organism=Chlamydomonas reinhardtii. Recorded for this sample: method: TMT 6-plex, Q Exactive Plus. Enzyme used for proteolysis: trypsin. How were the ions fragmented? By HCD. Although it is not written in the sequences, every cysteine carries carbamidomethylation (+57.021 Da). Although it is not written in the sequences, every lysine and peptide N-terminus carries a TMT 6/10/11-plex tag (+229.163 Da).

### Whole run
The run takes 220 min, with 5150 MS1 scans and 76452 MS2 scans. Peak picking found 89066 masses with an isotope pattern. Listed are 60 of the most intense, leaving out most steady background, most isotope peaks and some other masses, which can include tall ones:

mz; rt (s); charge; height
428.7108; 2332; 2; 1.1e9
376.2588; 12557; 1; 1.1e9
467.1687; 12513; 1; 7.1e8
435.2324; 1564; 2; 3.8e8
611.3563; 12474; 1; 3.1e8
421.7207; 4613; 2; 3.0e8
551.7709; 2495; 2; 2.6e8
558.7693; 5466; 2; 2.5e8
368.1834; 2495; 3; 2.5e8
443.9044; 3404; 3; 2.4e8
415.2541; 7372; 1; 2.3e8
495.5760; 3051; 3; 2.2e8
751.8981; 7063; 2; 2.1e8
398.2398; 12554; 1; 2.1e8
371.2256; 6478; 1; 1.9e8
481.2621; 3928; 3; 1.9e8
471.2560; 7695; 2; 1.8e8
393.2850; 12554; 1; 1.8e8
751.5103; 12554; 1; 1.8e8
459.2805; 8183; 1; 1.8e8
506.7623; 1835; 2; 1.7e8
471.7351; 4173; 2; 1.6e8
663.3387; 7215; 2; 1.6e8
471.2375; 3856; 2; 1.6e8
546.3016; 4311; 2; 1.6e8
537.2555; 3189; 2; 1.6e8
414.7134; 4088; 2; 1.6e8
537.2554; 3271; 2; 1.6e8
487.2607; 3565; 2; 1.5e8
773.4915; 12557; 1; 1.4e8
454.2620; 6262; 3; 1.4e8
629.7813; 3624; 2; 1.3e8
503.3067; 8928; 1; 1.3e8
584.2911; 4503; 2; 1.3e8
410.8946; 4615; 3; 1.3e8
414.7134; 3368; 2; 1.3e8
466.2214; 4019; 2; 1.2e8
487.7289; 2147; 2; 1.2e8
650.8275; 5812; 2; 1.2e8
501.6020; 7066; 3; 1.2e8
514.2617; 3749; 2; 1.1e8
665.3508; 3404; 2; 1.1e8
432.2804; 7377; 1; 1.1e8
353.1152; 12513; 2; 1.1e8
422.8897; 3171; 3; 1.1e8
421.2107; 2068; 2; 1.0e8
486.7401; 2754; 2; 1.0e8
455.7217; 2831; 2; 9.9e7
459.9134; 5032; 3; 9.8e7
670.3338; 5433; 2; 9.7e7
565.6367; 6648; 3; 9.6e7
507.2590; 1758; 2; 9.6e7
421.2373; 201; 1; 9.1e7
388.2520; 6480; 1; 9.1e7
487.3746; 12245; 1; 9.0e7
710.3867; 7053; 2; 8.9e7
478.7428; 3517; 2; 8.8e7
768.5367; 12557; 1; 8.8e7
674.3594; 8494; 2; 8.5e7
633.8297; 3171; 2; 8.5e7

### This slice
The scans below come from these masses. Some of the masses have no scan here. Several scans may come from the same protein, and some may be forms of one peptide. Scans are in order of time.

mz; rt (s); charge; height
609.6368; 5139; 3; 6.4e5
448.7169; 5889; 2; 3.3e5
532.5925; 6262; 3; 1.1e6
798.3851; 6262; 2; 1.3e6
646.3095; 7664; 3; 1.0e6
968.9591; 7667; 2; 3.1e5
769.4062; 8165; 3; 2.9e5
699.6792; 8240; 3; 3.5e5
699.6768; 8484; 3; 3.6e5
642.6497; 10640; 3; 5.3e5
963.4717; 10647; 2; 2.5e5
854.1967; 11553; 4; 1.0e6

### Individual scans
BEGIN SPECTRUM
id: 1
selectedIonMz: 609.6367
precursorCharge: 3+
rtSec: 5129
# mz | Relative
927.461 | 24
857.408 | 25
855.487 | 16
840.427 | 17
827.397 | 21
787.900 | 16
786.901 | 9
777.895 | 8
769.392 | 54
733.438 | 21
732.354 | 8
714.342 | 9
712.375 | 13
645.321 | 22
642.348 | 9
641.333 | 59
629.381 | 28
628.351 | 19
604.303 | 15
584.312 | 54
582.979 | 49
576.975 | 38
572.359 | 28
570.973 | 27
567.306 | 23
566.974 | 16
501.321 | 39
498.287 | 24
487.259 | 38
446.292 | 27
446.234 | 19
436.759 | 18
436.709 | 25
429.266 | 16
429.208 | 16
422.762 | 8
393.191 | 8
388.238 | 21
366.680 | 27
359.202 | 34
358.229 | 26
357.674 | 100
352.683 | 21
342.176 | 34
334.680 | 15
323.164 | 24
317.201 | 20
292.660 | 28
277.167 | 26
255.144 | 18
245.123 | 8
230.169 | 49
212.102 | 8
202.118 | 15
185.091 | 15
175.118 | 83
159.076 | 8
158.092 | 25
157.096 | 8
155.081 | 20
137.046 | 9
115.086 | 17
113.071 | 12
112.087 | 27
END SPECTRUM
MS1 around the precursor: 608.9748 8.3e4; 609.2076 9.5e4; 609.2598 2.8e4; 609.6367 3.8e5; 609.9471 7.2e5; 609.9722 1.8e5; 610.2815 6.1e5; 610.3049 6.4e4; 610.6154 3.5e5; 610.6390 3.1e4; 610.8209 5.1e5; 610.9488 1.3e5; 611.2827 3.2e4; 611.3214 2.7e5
Assigned peaks: 175.118: y(1) +R, 446.234: y(4) +PSS, 604.303: y(6) +GT, 317.201: b(1) +S, 388.238: b(2) +A, 501.321: b(3) +L, 572.359: b(4) +A, 629.381: b(5) +G, 436.759: b(7)^2 +SR, 158.092: y(1)-NH3, 245.123: y(2)-NH3, 429.208: y(4)-NH3, 857.408: y(9)-H3PO4, 855.487: b(7)-NH3, 642.348: b(12)-H3PO4^2, 576.975: parent-H3PO4^3, 112.087: imm(R-NH3), 230.169: cleaved tag
Hits:
#1 SALAGSRPSS[Phospho]GTPSSR, 65%
#2 SALAGSRPS[Phospho]SGTPSSR, 30%
Protein: Ion transport domain-containing protein (CHLRE_10g444850v5, A0A2K3DAR0)

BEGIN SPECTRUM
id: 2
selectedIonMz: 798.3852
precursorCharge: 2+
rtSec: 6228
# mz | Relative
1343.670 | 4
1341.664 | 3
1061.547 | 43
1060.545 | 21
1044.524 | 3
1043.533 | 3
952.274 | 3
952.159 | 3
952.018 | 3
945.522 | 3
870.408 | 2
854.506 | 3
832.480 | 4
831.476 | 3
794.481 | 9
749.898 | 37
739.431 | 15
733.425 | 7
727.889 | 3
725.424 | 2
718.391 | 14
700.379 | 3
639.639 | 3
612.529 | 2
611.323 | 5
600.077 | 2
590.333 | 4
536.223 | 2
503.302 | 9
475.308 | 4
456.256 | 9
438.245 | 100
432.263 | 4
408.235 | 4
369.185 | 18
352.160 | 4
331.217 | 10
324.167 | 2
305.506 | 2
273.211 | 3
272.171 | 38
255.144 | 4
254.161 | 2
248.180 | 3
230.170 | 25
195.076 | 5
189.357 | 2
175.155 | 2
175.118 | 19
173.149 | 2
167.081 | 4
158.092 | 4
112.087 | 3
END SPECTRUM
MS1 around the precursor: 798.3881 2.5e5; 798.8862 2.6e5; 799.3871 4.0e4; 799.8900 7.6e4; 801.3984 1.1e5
Assigned peaks: 175.118: y(1) +R, 272.171: y(2) +P, 536.223: y(4) +PS[Phospho], 331.217: b(1) +T, 432.263: b(2) +T, 503.302: b(3) +A, 590.333: b(4) +S, 718.391: b(5) +Q, 831.476: b(6) +L, 945.522: b(7) +N, 1060.545: b(8) +D, 158.092: y(1)-NH3, 254.161: y(2)-H2O, 255.144: y(2)-NH3, 438.245: y(4)-H3PO4, 700.379: b(5)-H2O, 475.308: a(3), 112.087: imm(R-NH3), 230.170: cleaved tag
Hits:
#1 TTASQLNDPS[Phospho]PR, 99%
Protein: Ion transport domain-containing protein (CHLRE_10g444850v5, A0A2K3DAR0)

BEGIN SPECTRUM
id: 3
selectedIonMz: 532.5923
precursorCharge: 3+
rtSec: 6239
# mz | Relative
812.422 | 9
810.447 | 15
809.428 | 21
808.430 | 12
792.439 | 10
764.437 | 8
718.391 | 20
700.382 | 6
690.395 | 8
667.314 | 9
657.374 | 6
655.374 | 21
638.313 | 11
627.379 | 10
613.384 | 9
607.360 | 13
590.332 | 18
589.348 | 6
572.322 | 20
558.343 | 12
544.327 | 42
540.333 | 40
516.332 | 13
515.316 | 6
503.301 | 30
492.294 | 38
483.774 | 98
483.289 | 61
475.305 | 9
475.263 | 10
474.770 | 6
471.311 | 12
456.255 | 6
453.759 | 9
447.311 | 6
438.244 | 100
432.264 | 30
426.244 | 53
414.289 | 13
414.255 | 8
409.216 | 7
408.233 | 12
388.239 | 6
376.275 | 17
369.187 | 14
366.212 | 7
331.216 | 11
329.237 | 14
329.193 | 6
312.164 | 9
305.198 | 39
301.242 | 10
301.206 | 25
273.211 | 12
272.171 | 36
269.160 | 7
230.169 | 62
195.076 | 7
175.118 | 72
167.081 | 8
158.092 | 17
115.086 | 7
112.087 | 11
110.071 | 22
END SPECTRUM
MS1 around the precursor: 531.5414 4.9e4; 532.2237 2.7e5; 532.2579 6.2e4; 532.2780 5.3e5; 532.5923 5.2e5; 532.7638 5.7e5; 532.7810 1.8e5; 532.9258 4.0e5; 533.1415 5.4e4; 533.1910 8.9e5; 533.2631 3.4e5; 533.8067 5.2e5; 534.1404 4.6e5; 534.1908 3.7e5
The same neutral mass as scan 2, in a different charge state and at about the same time. Recurring here: that scan's b(1), b(2), b(3), b(4), b(5), y(1) and y(2).
Assigned peaks: 175.118: y(1) +R, 272.171: y(2) +P, 331.216: b(1) +T, 432.264: b(2) +T, 503.301: b(3) +A, 590.332: b(4) +S, 718.391: b(5) +Q, 158.092: y(1)-NH3, 438.244: y(4)-H3PO4, 667.314: y(6)-H3PO4, 414.255: b(2)-H2O, 572.322: b(4)-H2O, 700.382: b(5)-H2O, 475.305: a(3), 690.395: a(5), 112.087: imm(R-NH3), 230.169: cleaved tag
Hits:
#1 TTASQLNDPS[Phospho]PR, 99%
Protein: Ion transport domain-containing protein (CHLRE_10g444850v5, A0A2K3DAR0)

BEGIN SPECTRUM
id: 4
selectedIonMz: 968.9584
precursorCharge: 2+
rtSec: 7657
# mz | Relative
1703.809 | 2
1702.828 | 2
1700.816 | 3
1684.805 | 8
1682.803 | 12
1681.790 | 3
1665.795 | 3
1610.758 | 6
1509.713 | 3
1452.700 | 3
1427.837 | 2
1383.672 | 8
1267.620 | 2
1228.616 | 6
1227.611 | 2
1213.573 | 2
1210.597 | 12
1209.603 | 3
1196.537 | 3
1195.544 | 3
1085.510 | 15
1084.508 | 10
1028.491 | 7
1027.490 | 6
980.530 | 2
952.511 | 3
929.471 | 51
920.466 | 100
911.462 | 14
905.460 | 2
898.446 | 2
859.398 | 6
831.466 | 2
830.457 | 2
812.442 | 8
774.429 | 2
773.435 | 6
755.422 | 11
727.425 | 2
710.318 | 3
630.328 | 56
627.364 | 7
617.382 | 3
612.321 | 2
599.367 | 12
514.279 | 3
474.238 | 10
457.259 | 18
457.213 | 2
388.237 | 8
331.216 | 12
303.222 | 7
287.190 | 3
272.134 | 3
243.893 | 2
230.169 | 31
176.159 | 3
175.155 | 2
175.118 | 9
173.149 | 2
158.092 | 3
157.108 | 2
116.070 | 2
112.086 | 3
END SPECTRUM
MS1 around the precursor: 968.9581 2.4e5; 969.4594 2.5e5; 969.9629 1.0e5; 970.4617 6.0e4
Assigned peaks: 175.118: y(1) +R, 474.238: y(6), 630.328: y(8) +GV, 859.398: y(11) +GGD, 1027.490: y(13) +PA, 1084.508: y(14) +G, 331.216: b(1) +T, 388.237: b(2) +G, 157.108: y(1)-H2O, 158.092: y(1)-NH3, 272.134: y(3)-NH3, 457.213: y(6)-NH3, 1195.544: y(15)-NH3, 457.259: b(3)-H3PO4, 514.279: b(4)-H3PO4, 627.364: b(5)-H3PO4, 755.422: b(6)-H3PO4, 812.442: b(7)-H3PO4, 980.530: b(9)-H3PO4, 1209.603: b(12)-H3PO4, 303.222: a(1), 112.086: imm(R-NH3), 230.169: cleaved tag, 1028.491: y(13) isotope, 1196.537: y(15)-NH3 isotope
Hits:
#1 TGS[Phospho]GLQGPAGGDGVGGAGGR, 99%
Protein: Ion transport domain-containing protein (CHLRE_10g444850v5, A0A2K3DAR0)

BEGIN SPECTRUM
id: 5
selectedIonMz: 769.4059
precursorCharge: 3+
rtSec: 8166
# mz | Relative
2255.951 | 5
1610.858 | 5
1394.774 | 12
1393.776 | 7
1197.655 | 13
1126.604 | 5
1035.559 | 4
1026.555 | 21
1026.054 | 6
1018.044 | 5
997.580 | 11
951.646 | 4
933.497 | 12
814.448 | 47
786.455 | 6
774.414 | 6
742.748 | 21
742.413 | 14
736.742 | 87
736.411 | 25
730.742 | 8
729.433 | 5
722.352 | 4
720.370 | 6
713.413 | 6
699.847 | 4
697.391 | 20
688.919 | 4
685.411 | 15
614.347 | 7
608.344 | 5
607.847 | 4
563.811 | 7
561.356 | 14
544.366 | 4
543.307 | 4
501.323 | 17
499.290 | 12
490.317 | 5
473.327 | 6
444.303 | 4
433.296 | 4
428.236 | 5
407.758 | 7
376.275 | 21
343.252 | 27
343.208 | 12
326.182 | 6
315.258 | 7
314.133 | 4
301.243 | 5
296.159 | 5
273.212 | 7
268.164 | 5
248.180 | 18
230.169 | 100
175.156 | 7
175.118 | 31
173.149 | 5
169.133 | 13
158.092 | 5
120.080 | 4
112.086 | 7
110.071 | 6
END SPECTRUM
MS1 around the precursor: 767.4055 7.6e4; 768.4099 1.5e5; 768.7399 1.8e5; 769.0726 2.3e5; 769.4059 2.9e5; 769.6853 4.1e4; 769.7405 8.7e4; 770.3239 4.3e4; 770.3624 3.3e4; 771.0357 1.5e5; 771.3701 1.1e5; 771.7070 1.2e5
Assigned peaks: 175.118: y(1) +R, 343.208: y(3) +PA, 407.758: y(5)^2 +NK, 343.252: b(1) +L, 444.303: b(2) +T, 501.323: b(3) +G, 685.411: b(5) +PS, 814.448: b(6) +E, 158.092: y(1)-NH3, 326.182: y(3)-NH3, 997.580: y(8)-H3PO4, 499.290: y(8)-H3PO4^2, 1126.604: y(9)-H3PO4, 563.811: y(9)-H3PO4^2, 1197.655: y(10)-H3PO4, 1393.776: y(12)-H3PO4, 697.391: y(12)-H3PO4^2, 315.258: a(1), 473.327: a(3), 786.455: a(6), 736.411: parent-H3PO4^3, 268.164: int(PVA), 314.133: int(PSE), 112.086: imm(R-NH3), 230.169: cleaved tag, 736.742: parent-H3PO4^3 isotope, 1394.774: y(12)-H3PO4 isotope
Hits:
#1 LTGPSEPVAEGGS[Phospho]NKPAR selected as M+1, 99%
Protein: Ion transport domain-containing protein (CHLRE_10g444850v5, A0A2K3DAR0)

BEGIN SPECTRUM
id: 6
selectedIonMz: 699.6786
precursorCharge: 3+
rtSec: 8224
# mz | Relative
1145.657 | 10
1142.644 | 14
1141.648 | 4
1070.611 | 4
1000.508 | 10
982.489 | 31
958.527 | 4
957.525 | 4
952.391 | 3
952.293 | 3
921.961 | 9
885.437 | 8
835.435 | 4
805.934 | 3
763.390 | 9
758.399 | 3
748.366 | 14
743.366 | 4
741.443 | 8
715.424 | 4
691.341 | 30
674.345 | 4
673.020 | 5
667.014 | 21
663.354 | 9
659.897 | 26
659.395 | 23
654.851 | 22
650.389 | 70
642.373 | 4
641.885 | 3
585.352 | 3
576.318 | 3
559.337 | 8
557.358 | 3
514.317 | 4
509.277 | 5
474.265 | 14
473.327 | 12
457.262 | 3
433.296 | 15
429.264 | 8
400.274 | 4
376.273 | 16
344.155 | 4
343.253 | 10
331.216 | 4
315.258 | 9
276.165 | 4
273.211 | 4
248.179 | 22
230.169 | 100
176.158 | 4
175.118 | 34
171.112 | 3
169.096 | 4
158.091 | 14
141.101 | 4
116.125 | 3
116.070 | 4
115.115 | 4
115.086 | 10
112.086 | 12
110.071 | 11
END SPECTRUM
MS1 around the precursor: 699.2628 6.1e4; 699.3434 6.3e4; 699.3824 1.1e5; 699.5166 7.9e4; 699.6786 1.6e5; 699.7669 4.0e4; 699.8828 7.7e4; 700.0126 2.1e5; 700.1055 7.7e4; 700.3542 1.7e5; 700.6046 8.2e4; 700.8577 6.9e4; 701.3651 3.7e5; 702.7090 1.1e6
Assigned peaks: 175.118: y(1) +R, 474.265: y(4) +LGE, 674.345: y(6) +AE, 331.216: b(1) +T, 576.318: b(4) +SSA, 691.341: b(5) +D, 748.366: b(6) +G, 509.277: b(8)^2 +LR, 158.091: y(1)-NH3, 344.155: y(3)-NH3, 743.366: y(7)-H3PO4, 885.437: y(9)-H3PO4, 982.489: y(10)-H3PO4, 654.851: y(13)-H3PO4^2, 663.354: b(12)-H3PO4^2, 763.390: b(14)-H3PO4^2, 667.014: parent-H3PO4^3, 112.086: imm(R-NH3), 230.169: cleaved tag
Hits:
#1 TSSADGLRPAAS[Phospho]AELGER, 99%
Protein: Ion transport domain-containing protein (CHLRE_10g444850v5, A0A2K3DAR0)

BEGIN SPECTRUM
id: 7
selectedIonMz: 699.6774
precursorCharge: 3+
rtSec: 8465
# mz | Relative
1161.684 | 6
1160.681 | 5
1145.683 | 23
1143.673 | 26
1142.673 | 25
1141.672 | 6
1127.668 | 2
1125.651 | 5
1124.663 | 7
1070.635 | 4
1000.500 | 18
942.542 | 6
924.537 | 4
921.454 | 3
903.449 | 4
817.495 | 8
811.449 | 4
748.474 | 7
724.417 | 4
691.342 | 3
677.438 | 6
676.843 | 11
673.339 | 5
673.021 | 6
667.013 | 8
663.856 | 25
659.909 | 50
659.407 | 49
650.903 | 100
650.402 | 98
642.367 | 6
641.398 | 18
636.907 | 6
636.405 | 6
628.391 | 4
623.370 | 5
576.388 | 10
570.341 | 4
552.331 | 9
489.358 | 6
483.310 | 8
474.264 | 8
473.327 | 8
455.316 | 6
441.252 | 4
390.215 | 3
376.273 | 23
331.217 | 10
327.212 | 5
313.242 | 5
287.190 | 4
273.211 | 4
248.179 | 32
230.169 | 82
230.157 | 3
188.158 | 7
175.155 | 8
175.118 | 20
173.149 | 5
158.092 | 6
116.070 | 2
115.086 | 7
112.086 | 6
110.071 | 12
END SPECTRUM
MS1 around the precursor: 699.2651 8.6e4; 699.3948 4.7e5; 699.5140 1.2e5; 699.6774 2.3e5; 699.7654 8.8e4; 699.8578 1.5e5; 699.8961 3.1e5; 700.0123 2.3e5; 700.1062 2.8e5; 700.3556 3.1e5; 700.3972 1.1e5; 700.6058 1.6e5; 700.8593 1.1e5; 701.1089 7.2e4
Same precursor as scan 6, but 4 min later. A modification may sit on another residue here, which would move the fragments between the two sites. Recurring here: scan 6's b(1), y(1) and y(4).
Assigned peaks: 175.118: y(1) +R, 474.264: y(4) +LGE, 903.449: y(9), 1000.500: y(10) +P, 663.856: y(13)^2 +GLR, 331.217: b(1) +T, 158.092: y(1)-NH3, 667.013: parent-H3PO4^3, 112.086: imm(R-NH3), 230.169: cleaved tag
Hits:
#1 TS[Phospho]SADGLRPAASAELGER, 55%
#2 TSS[Phospho]ADGLRPAASAELGER, 30%
Protein: Ion transport domain-containing protein (CHLRE_10g444850v5, A0A2K3DAR0)

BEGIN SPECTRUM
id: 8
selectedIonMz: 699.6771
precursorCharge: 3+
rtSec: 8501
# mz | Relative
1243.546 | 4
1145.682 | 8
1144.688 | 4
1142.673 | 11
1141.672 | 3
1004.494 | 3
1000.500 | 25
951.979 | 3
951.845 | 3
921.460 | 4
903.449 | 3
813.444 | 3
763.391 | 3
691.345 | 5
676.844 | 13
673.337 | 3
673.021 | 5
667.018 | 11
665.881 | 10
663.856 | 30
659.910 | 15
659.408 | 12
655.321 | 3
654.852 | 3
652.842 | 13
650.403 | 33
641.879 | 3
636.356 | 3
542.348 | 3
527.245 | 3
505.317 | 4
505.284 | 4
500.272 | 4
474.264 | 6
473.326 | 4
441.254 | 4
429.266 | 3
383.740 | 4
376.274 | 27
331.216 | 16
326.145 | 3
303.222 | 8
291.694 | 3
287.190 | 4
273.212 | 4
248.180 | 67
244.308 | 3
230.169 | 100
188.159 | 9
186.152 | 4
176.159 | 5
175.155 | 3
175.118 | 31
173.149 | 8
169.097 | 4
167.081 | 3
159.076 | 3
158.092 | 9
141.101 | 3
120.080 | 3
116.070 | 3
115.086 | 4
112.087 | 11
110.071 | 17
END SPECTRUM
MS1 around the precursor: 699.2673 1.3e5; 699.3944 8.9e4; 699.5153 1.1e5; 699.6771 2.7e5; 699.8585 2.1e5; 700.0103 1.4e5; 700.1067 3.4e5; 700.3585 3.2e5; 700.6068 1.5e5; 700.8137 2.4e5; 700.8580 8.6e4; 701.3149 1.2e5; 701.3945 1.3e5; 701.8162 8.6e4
Assigned peaks: 175.118: y(1) +R, 474.264: y(4) +LGE, 903.449: y(9), 1000.500: y(10) +P, 663.856: y(13)^2 +GLR, 331.216: b(1) +T, 158.092: y(1)-NH3, 654.852: y(13)-H2O^2, 673.337: b(5)-H3PO4, 500.272: b(8)-H3PO4^2, 763.391: b(14)-H3PO4^2, 303.222: a(1), 667.018: parent-H3PO4^3, 527.245: int(PAASAE), 112.087: imm(R-NH3), 230.169: cleaved tag
Hits:
#1 TSS[Phospho]ADGLRPAASAELGER, 45%
#2 TS[Phospho]SADGLRPAASAELGER, 40%
Protein: Ion transport domain-containing protein (CHLRE_10g444850v5, A0A2K3DAR0)

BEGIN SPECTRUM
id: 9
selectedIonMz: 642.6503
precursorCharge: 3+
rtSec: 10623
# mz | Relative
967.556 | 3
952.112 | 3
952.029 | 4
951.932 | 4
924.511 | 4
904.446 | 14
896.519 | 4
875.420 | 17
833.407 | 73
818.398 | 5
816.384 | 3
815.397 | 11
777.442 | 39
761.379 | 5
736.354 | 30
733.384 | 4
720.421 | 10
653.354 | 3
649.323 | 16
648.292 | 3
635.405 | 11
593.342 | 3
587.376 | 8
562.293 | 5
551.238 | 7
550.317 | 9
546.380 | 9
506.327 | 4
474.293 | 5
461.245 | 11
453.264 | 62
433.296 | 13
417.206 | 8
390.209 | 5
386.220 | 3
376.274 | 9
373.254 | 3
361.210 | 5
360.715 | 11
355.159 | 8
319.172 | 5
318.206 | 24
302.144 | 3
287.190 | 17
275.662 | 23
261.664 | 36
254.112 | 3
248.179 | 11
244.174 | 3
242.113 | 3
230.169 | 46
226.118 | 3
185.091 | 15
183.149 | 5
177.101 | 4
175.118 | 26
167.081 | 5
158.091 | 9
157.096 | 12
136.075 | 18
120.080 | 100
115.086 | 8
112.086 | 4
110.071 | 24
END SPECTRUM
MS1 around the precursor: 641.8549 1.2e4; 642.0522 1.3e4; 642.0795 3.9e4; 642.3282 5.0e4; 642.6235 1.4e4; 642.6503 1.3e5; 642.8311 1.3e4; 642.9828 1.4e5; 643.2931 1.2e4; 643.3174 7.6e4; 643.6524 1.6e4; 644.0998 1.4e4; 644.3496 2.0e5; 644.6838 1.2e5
Assigned peaks: 175.118: y(1) +R, 319.172: y(3) +GS, 390.209: y(4) +A, 461.245: y(5) +A, 562.293: y(6) +T, 649.323: y(7) +S, 736.354: y(8) +S, 833.407: y(9) +P, 417.206: y(9)^2, 904.446: y(10) +A, 287.190: b(1) +G, 551.238: b(3) +PS[Phospho], 648.292: b(4) +P, 761.379: b(5) +L, 818.398: b(6) +G, 875.420: b(7) +G, 158.091: y(1)-NH3, 302.144: y(3)-NH3, 815.397: y(9)-H2O, 816.384: y(9)-NH3, 453.264: b(3)-H3PO4, 550.317: b(4)-H3PO4, 720.421: b(6)-H3PO4, 777.442: b(7)-H3PO4, 924.511: b(8)-H3PO4, 733.384: a(5), 157.096: int(PS-CO), 167.081: int(PS-H2O), 185.091: int(PS), 112.086: imm(R-NH3), 120.080: imm(F), 230.169: cleaved tag
Hits:
#1 GPS[Phospho]PLGGFAPSSTAAGSR, 99%
Protein: Ion transport domain-containing protein (CHLRE_10g444850v5, A0A2K3DAR0)

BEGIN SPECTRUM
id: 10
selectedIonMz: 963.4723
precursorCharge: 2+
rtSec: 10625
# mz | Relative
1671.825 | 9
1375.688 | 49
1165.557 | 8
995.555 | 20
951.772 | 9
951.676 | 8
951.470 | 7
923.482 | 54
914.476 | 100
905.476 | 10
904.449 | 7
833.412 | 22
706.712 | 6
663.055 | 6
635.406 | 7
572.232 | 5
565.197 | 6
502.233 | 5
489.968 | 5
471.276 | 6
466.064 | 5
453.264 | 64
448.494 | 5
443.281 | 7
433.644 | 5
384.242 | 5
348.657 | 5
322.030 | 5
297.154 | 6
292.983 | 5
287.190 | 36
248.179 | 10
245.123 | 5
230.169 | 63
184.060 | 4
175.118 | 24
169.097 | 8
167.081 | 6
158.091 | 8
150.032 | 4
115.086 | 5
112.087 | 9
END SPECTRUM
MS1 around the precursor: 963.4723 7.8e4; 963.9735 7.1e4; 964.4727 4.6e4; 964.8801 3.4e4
The same neutral mass as scan 9, in a different charge state and at about the same time. Shared peaks include that scan's b(1), y(1), y(9) and y(10).
Assigned peaks: 175.118: y(1) +R, 833.412: y(9), 904.449: y(10) +A, 1165.557: y(13) +GGF, 1375.688: y(15) +PL, 287.190: b(1) +G, 384.242: b(2) +P, 158.091: y(1)-NH3, 245.123: y(2)-NH3, 453.264: b(3)-H3PO4, 995.555: b(9)-H3PO4, 914.476: parent-H3PO4^2, 169.097: int(AP), 112.087: imm(R-NH3), 230.169: cleaved tag
Hits:
#1 GPS[Phospho]PLGGFAPSSTAAGSR, 90%
Protein: Ion transport domain-containing protein (CHLRE_10g444850v5, A0A2K3DAR0)

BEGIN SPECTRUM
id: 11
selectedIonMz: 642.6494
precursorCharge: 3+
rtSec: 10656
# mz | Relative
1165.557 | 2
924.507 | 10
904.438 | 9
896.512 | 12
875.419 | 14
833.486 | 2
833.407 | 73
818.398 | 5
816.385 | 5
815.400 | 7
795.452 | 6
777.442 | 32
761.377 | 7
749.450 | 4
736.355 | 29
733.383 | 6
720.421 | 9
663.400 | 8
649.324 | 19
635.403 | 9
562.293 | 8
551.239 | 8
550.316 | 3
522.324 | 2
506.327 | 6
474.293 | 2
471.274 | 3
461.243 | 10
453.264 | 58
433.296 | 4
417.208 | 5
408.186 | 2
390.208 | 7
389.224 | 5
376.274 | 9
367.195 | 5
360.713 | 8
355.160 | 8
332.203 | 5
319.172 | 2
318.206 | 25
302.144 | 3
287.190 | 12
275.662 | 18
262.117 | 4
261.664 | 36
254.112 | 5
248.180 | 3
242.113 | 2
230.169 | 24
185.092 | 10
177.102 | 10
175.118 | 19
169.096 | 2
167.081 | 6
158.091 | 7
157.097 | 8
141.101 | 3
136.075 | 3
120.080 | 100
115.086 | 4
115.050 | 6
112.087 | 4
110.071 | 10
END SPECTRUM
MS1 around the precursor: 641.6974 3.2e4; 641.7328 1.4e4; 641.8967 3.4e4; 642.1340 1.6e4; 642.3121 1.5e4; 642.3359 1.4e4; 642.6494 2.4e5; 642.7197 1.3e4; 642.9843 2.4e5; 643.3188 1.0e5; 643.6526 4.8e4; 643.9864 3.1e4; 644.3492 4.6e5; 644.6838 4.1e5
The same precursor as scan 9. Recurring here: that scan's y(4), y(5), y(6), y(7), y(8), y(9), y(9)^2 and y(10).
Assigned peaks: 175.118: y(1) +R, 319.172: y(3) +GS, 390.208: y(4) +A, 461.243: y(5) +A, 562.293: y(6) +T, 649.324: y(7) +S, 736.355: y(8) +S, 833.407: y(9) +P, 417.208: y(9)^2, 904.438: y(10) +A, 1165.557: y(13) +GGF, 287.190: b(1) +G, 551.239: b(3) +PS[Phospho], 761.377: b(5) +PL, 818.398: b(6) +G, 875.419: b(7) +G, 158.091: y(1)-NH3, 302.144: y(3)-NH3, 815.400: y(9)-H2O, 816.385: y(9)-NH3, 453.264: b(3)-H3PO4, 550.316: b(4)-H3PO4, 663.400: b(5)-H3PO4, 720.421: b(6)-H3PO4, 777.442: b(7)-H3PO4, 924.507: b(8)-H3PO4, 733.383: a(5), 115.050: int(GG), 141.101: int(AP-CO), 157.097: int(PS-CO), 167.081: int(PS-H2O), 169.096: int(AP), 185.092: int(PS), 262.117: int(GGF), 112.087: imm(R-NH3), 120.080: imm(F), 230.169: cleaved tag
Hits:
#1 GPS[Phospho]PLGGFAPSSTAAGSR, 99%
Protein: Ion transport domain-containing protein (CHLRE_10g444850v5, A0A2K3DAR0)

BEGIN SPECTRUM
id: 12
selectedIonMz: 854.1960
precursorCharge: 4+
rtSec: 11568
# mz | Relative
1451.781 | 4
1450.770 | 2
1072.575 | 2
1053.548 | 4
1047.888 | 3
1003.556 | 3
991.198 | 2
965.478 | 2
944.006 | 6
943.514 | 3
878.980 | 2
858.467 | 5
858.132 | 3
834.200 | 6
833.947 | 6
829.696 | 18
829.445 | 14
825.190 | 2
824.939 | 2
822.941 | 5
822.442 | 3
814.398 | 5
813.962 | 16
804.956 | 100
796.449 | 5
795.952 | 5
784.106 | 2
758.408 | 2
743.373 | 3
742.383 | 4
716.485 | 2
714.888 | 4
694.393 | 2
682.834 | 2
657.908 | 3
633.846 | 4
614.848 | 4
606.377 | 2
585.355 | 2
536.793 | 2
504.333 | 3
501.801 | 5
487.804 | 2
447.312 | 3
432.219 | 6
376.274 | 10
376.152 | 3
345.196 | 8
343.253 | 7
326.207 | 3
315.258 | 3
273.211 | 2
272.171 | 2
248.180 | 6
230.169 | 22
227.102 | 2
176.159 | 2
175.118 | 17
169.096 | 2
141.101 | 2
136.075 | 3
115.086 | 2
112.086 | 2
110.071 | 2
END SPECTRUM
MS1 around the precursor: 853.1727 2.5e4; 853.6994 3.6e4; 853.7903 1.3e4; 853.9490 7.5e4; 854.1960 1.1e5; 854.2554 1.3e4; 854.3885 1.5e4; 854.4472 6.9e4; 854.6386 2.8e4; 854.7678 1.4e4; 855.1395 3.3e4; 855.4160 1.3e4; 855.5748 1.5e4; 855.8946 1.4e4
Assigned peaks: 175.118: y(1) +R, 432.219: y(4) +AAD, 742.383: y(7) +PVN, 345.196: b(1) +D, 501.801: b(6)^2, 614.848: b(8)^2 +PE, 758.408: b(10)^2 +WT, 822.442: b(11)^2 +Q, 878.980: b(12)^2 +L, 965.478: y(10)-H3PO4, 714.888: y(14)-H3PO4^2, 112.086: imm(R-NH3), 230.169: cleaved tag, 822.941: b(11)^2 isotope
Hits:
#1 DGVGSKPEWTQLEPLPRPGS[Phospho]PVNAADR selected as M+2, 90%
Protein: Ion transport domain-containing protein (CHLRE_10g444850v5, A0A2K3DAR0)

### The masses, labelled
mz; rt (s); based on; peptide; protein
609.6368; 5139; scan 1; SALAGSRPSS[Phospho]GTPSSR (site uncertain); Ion transport domain-containing protein (A0A2K3DAR0)
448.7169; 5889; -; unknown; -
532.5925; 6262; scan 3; TTASQLNDPS[Phospho]PR; Ion transport domain-containing protein (A0A2K3DAR0)
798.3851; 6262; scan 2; TTASQLNDPS[Phospho]PR; Ion transport domain-containing protein (A0A2K3DAR0)
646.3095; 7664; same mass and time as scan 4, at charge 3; TGS[Phospho]GLQGPAGGDGVGGAGGR; Ion transport domain-containing protein (A0A2K3DAR0)
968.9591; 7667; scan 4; TGS[Phospho]GLQGPAGGDGVGGAGGR; Ion transport domain-containing protein (A0A2K3DAR0)
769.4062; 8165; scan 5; LTGPSEPVAEGGS[Phospho]NKPAR selected as M+1; Ion transport domain-containing protein (A0A2K3DAR0)
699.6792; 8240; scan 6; TSSADGLRPAAS[Phospho]AELGER; Ion transport domain-containing protein (A0A2K3DAR0)
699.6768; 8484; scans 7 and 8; TS[Phospho]SADGLRPAASAELGER (site uncertain); Ion transport domain-containing protein (A0A2K3DAR0)
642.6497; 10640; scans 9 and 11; GPS[Phospho]PLGGFAPSSTAAGSR; Ion transport domain-containing protein (A0A2K3DAR0)
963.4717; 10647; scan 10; GPS[Phospho]PLGGFAPSSTAAGSR; Ion transport domain-containing protein (A0A2K3DAR0)
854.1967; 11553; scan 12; DGVGSKPEWTQLEPLPRPGS[Phospho]PVNAADR selected as M+2; Ion transport domain-containing protein (A0A2K3DAR0)

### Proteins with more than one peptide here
- Scans 1, 2, 3, 4, 5, 6, 7, 8, 9, 10, 11 and 12: 7 peptides of Ion transport domain-containing protein (CHLRE_10g444850v5, A0A2K3DAR0). These scans cover residues 984-1010, 1015-1030, 1069-1080, 1370-1407, 1908-1925 and 2055-2072 of its 3838 residues.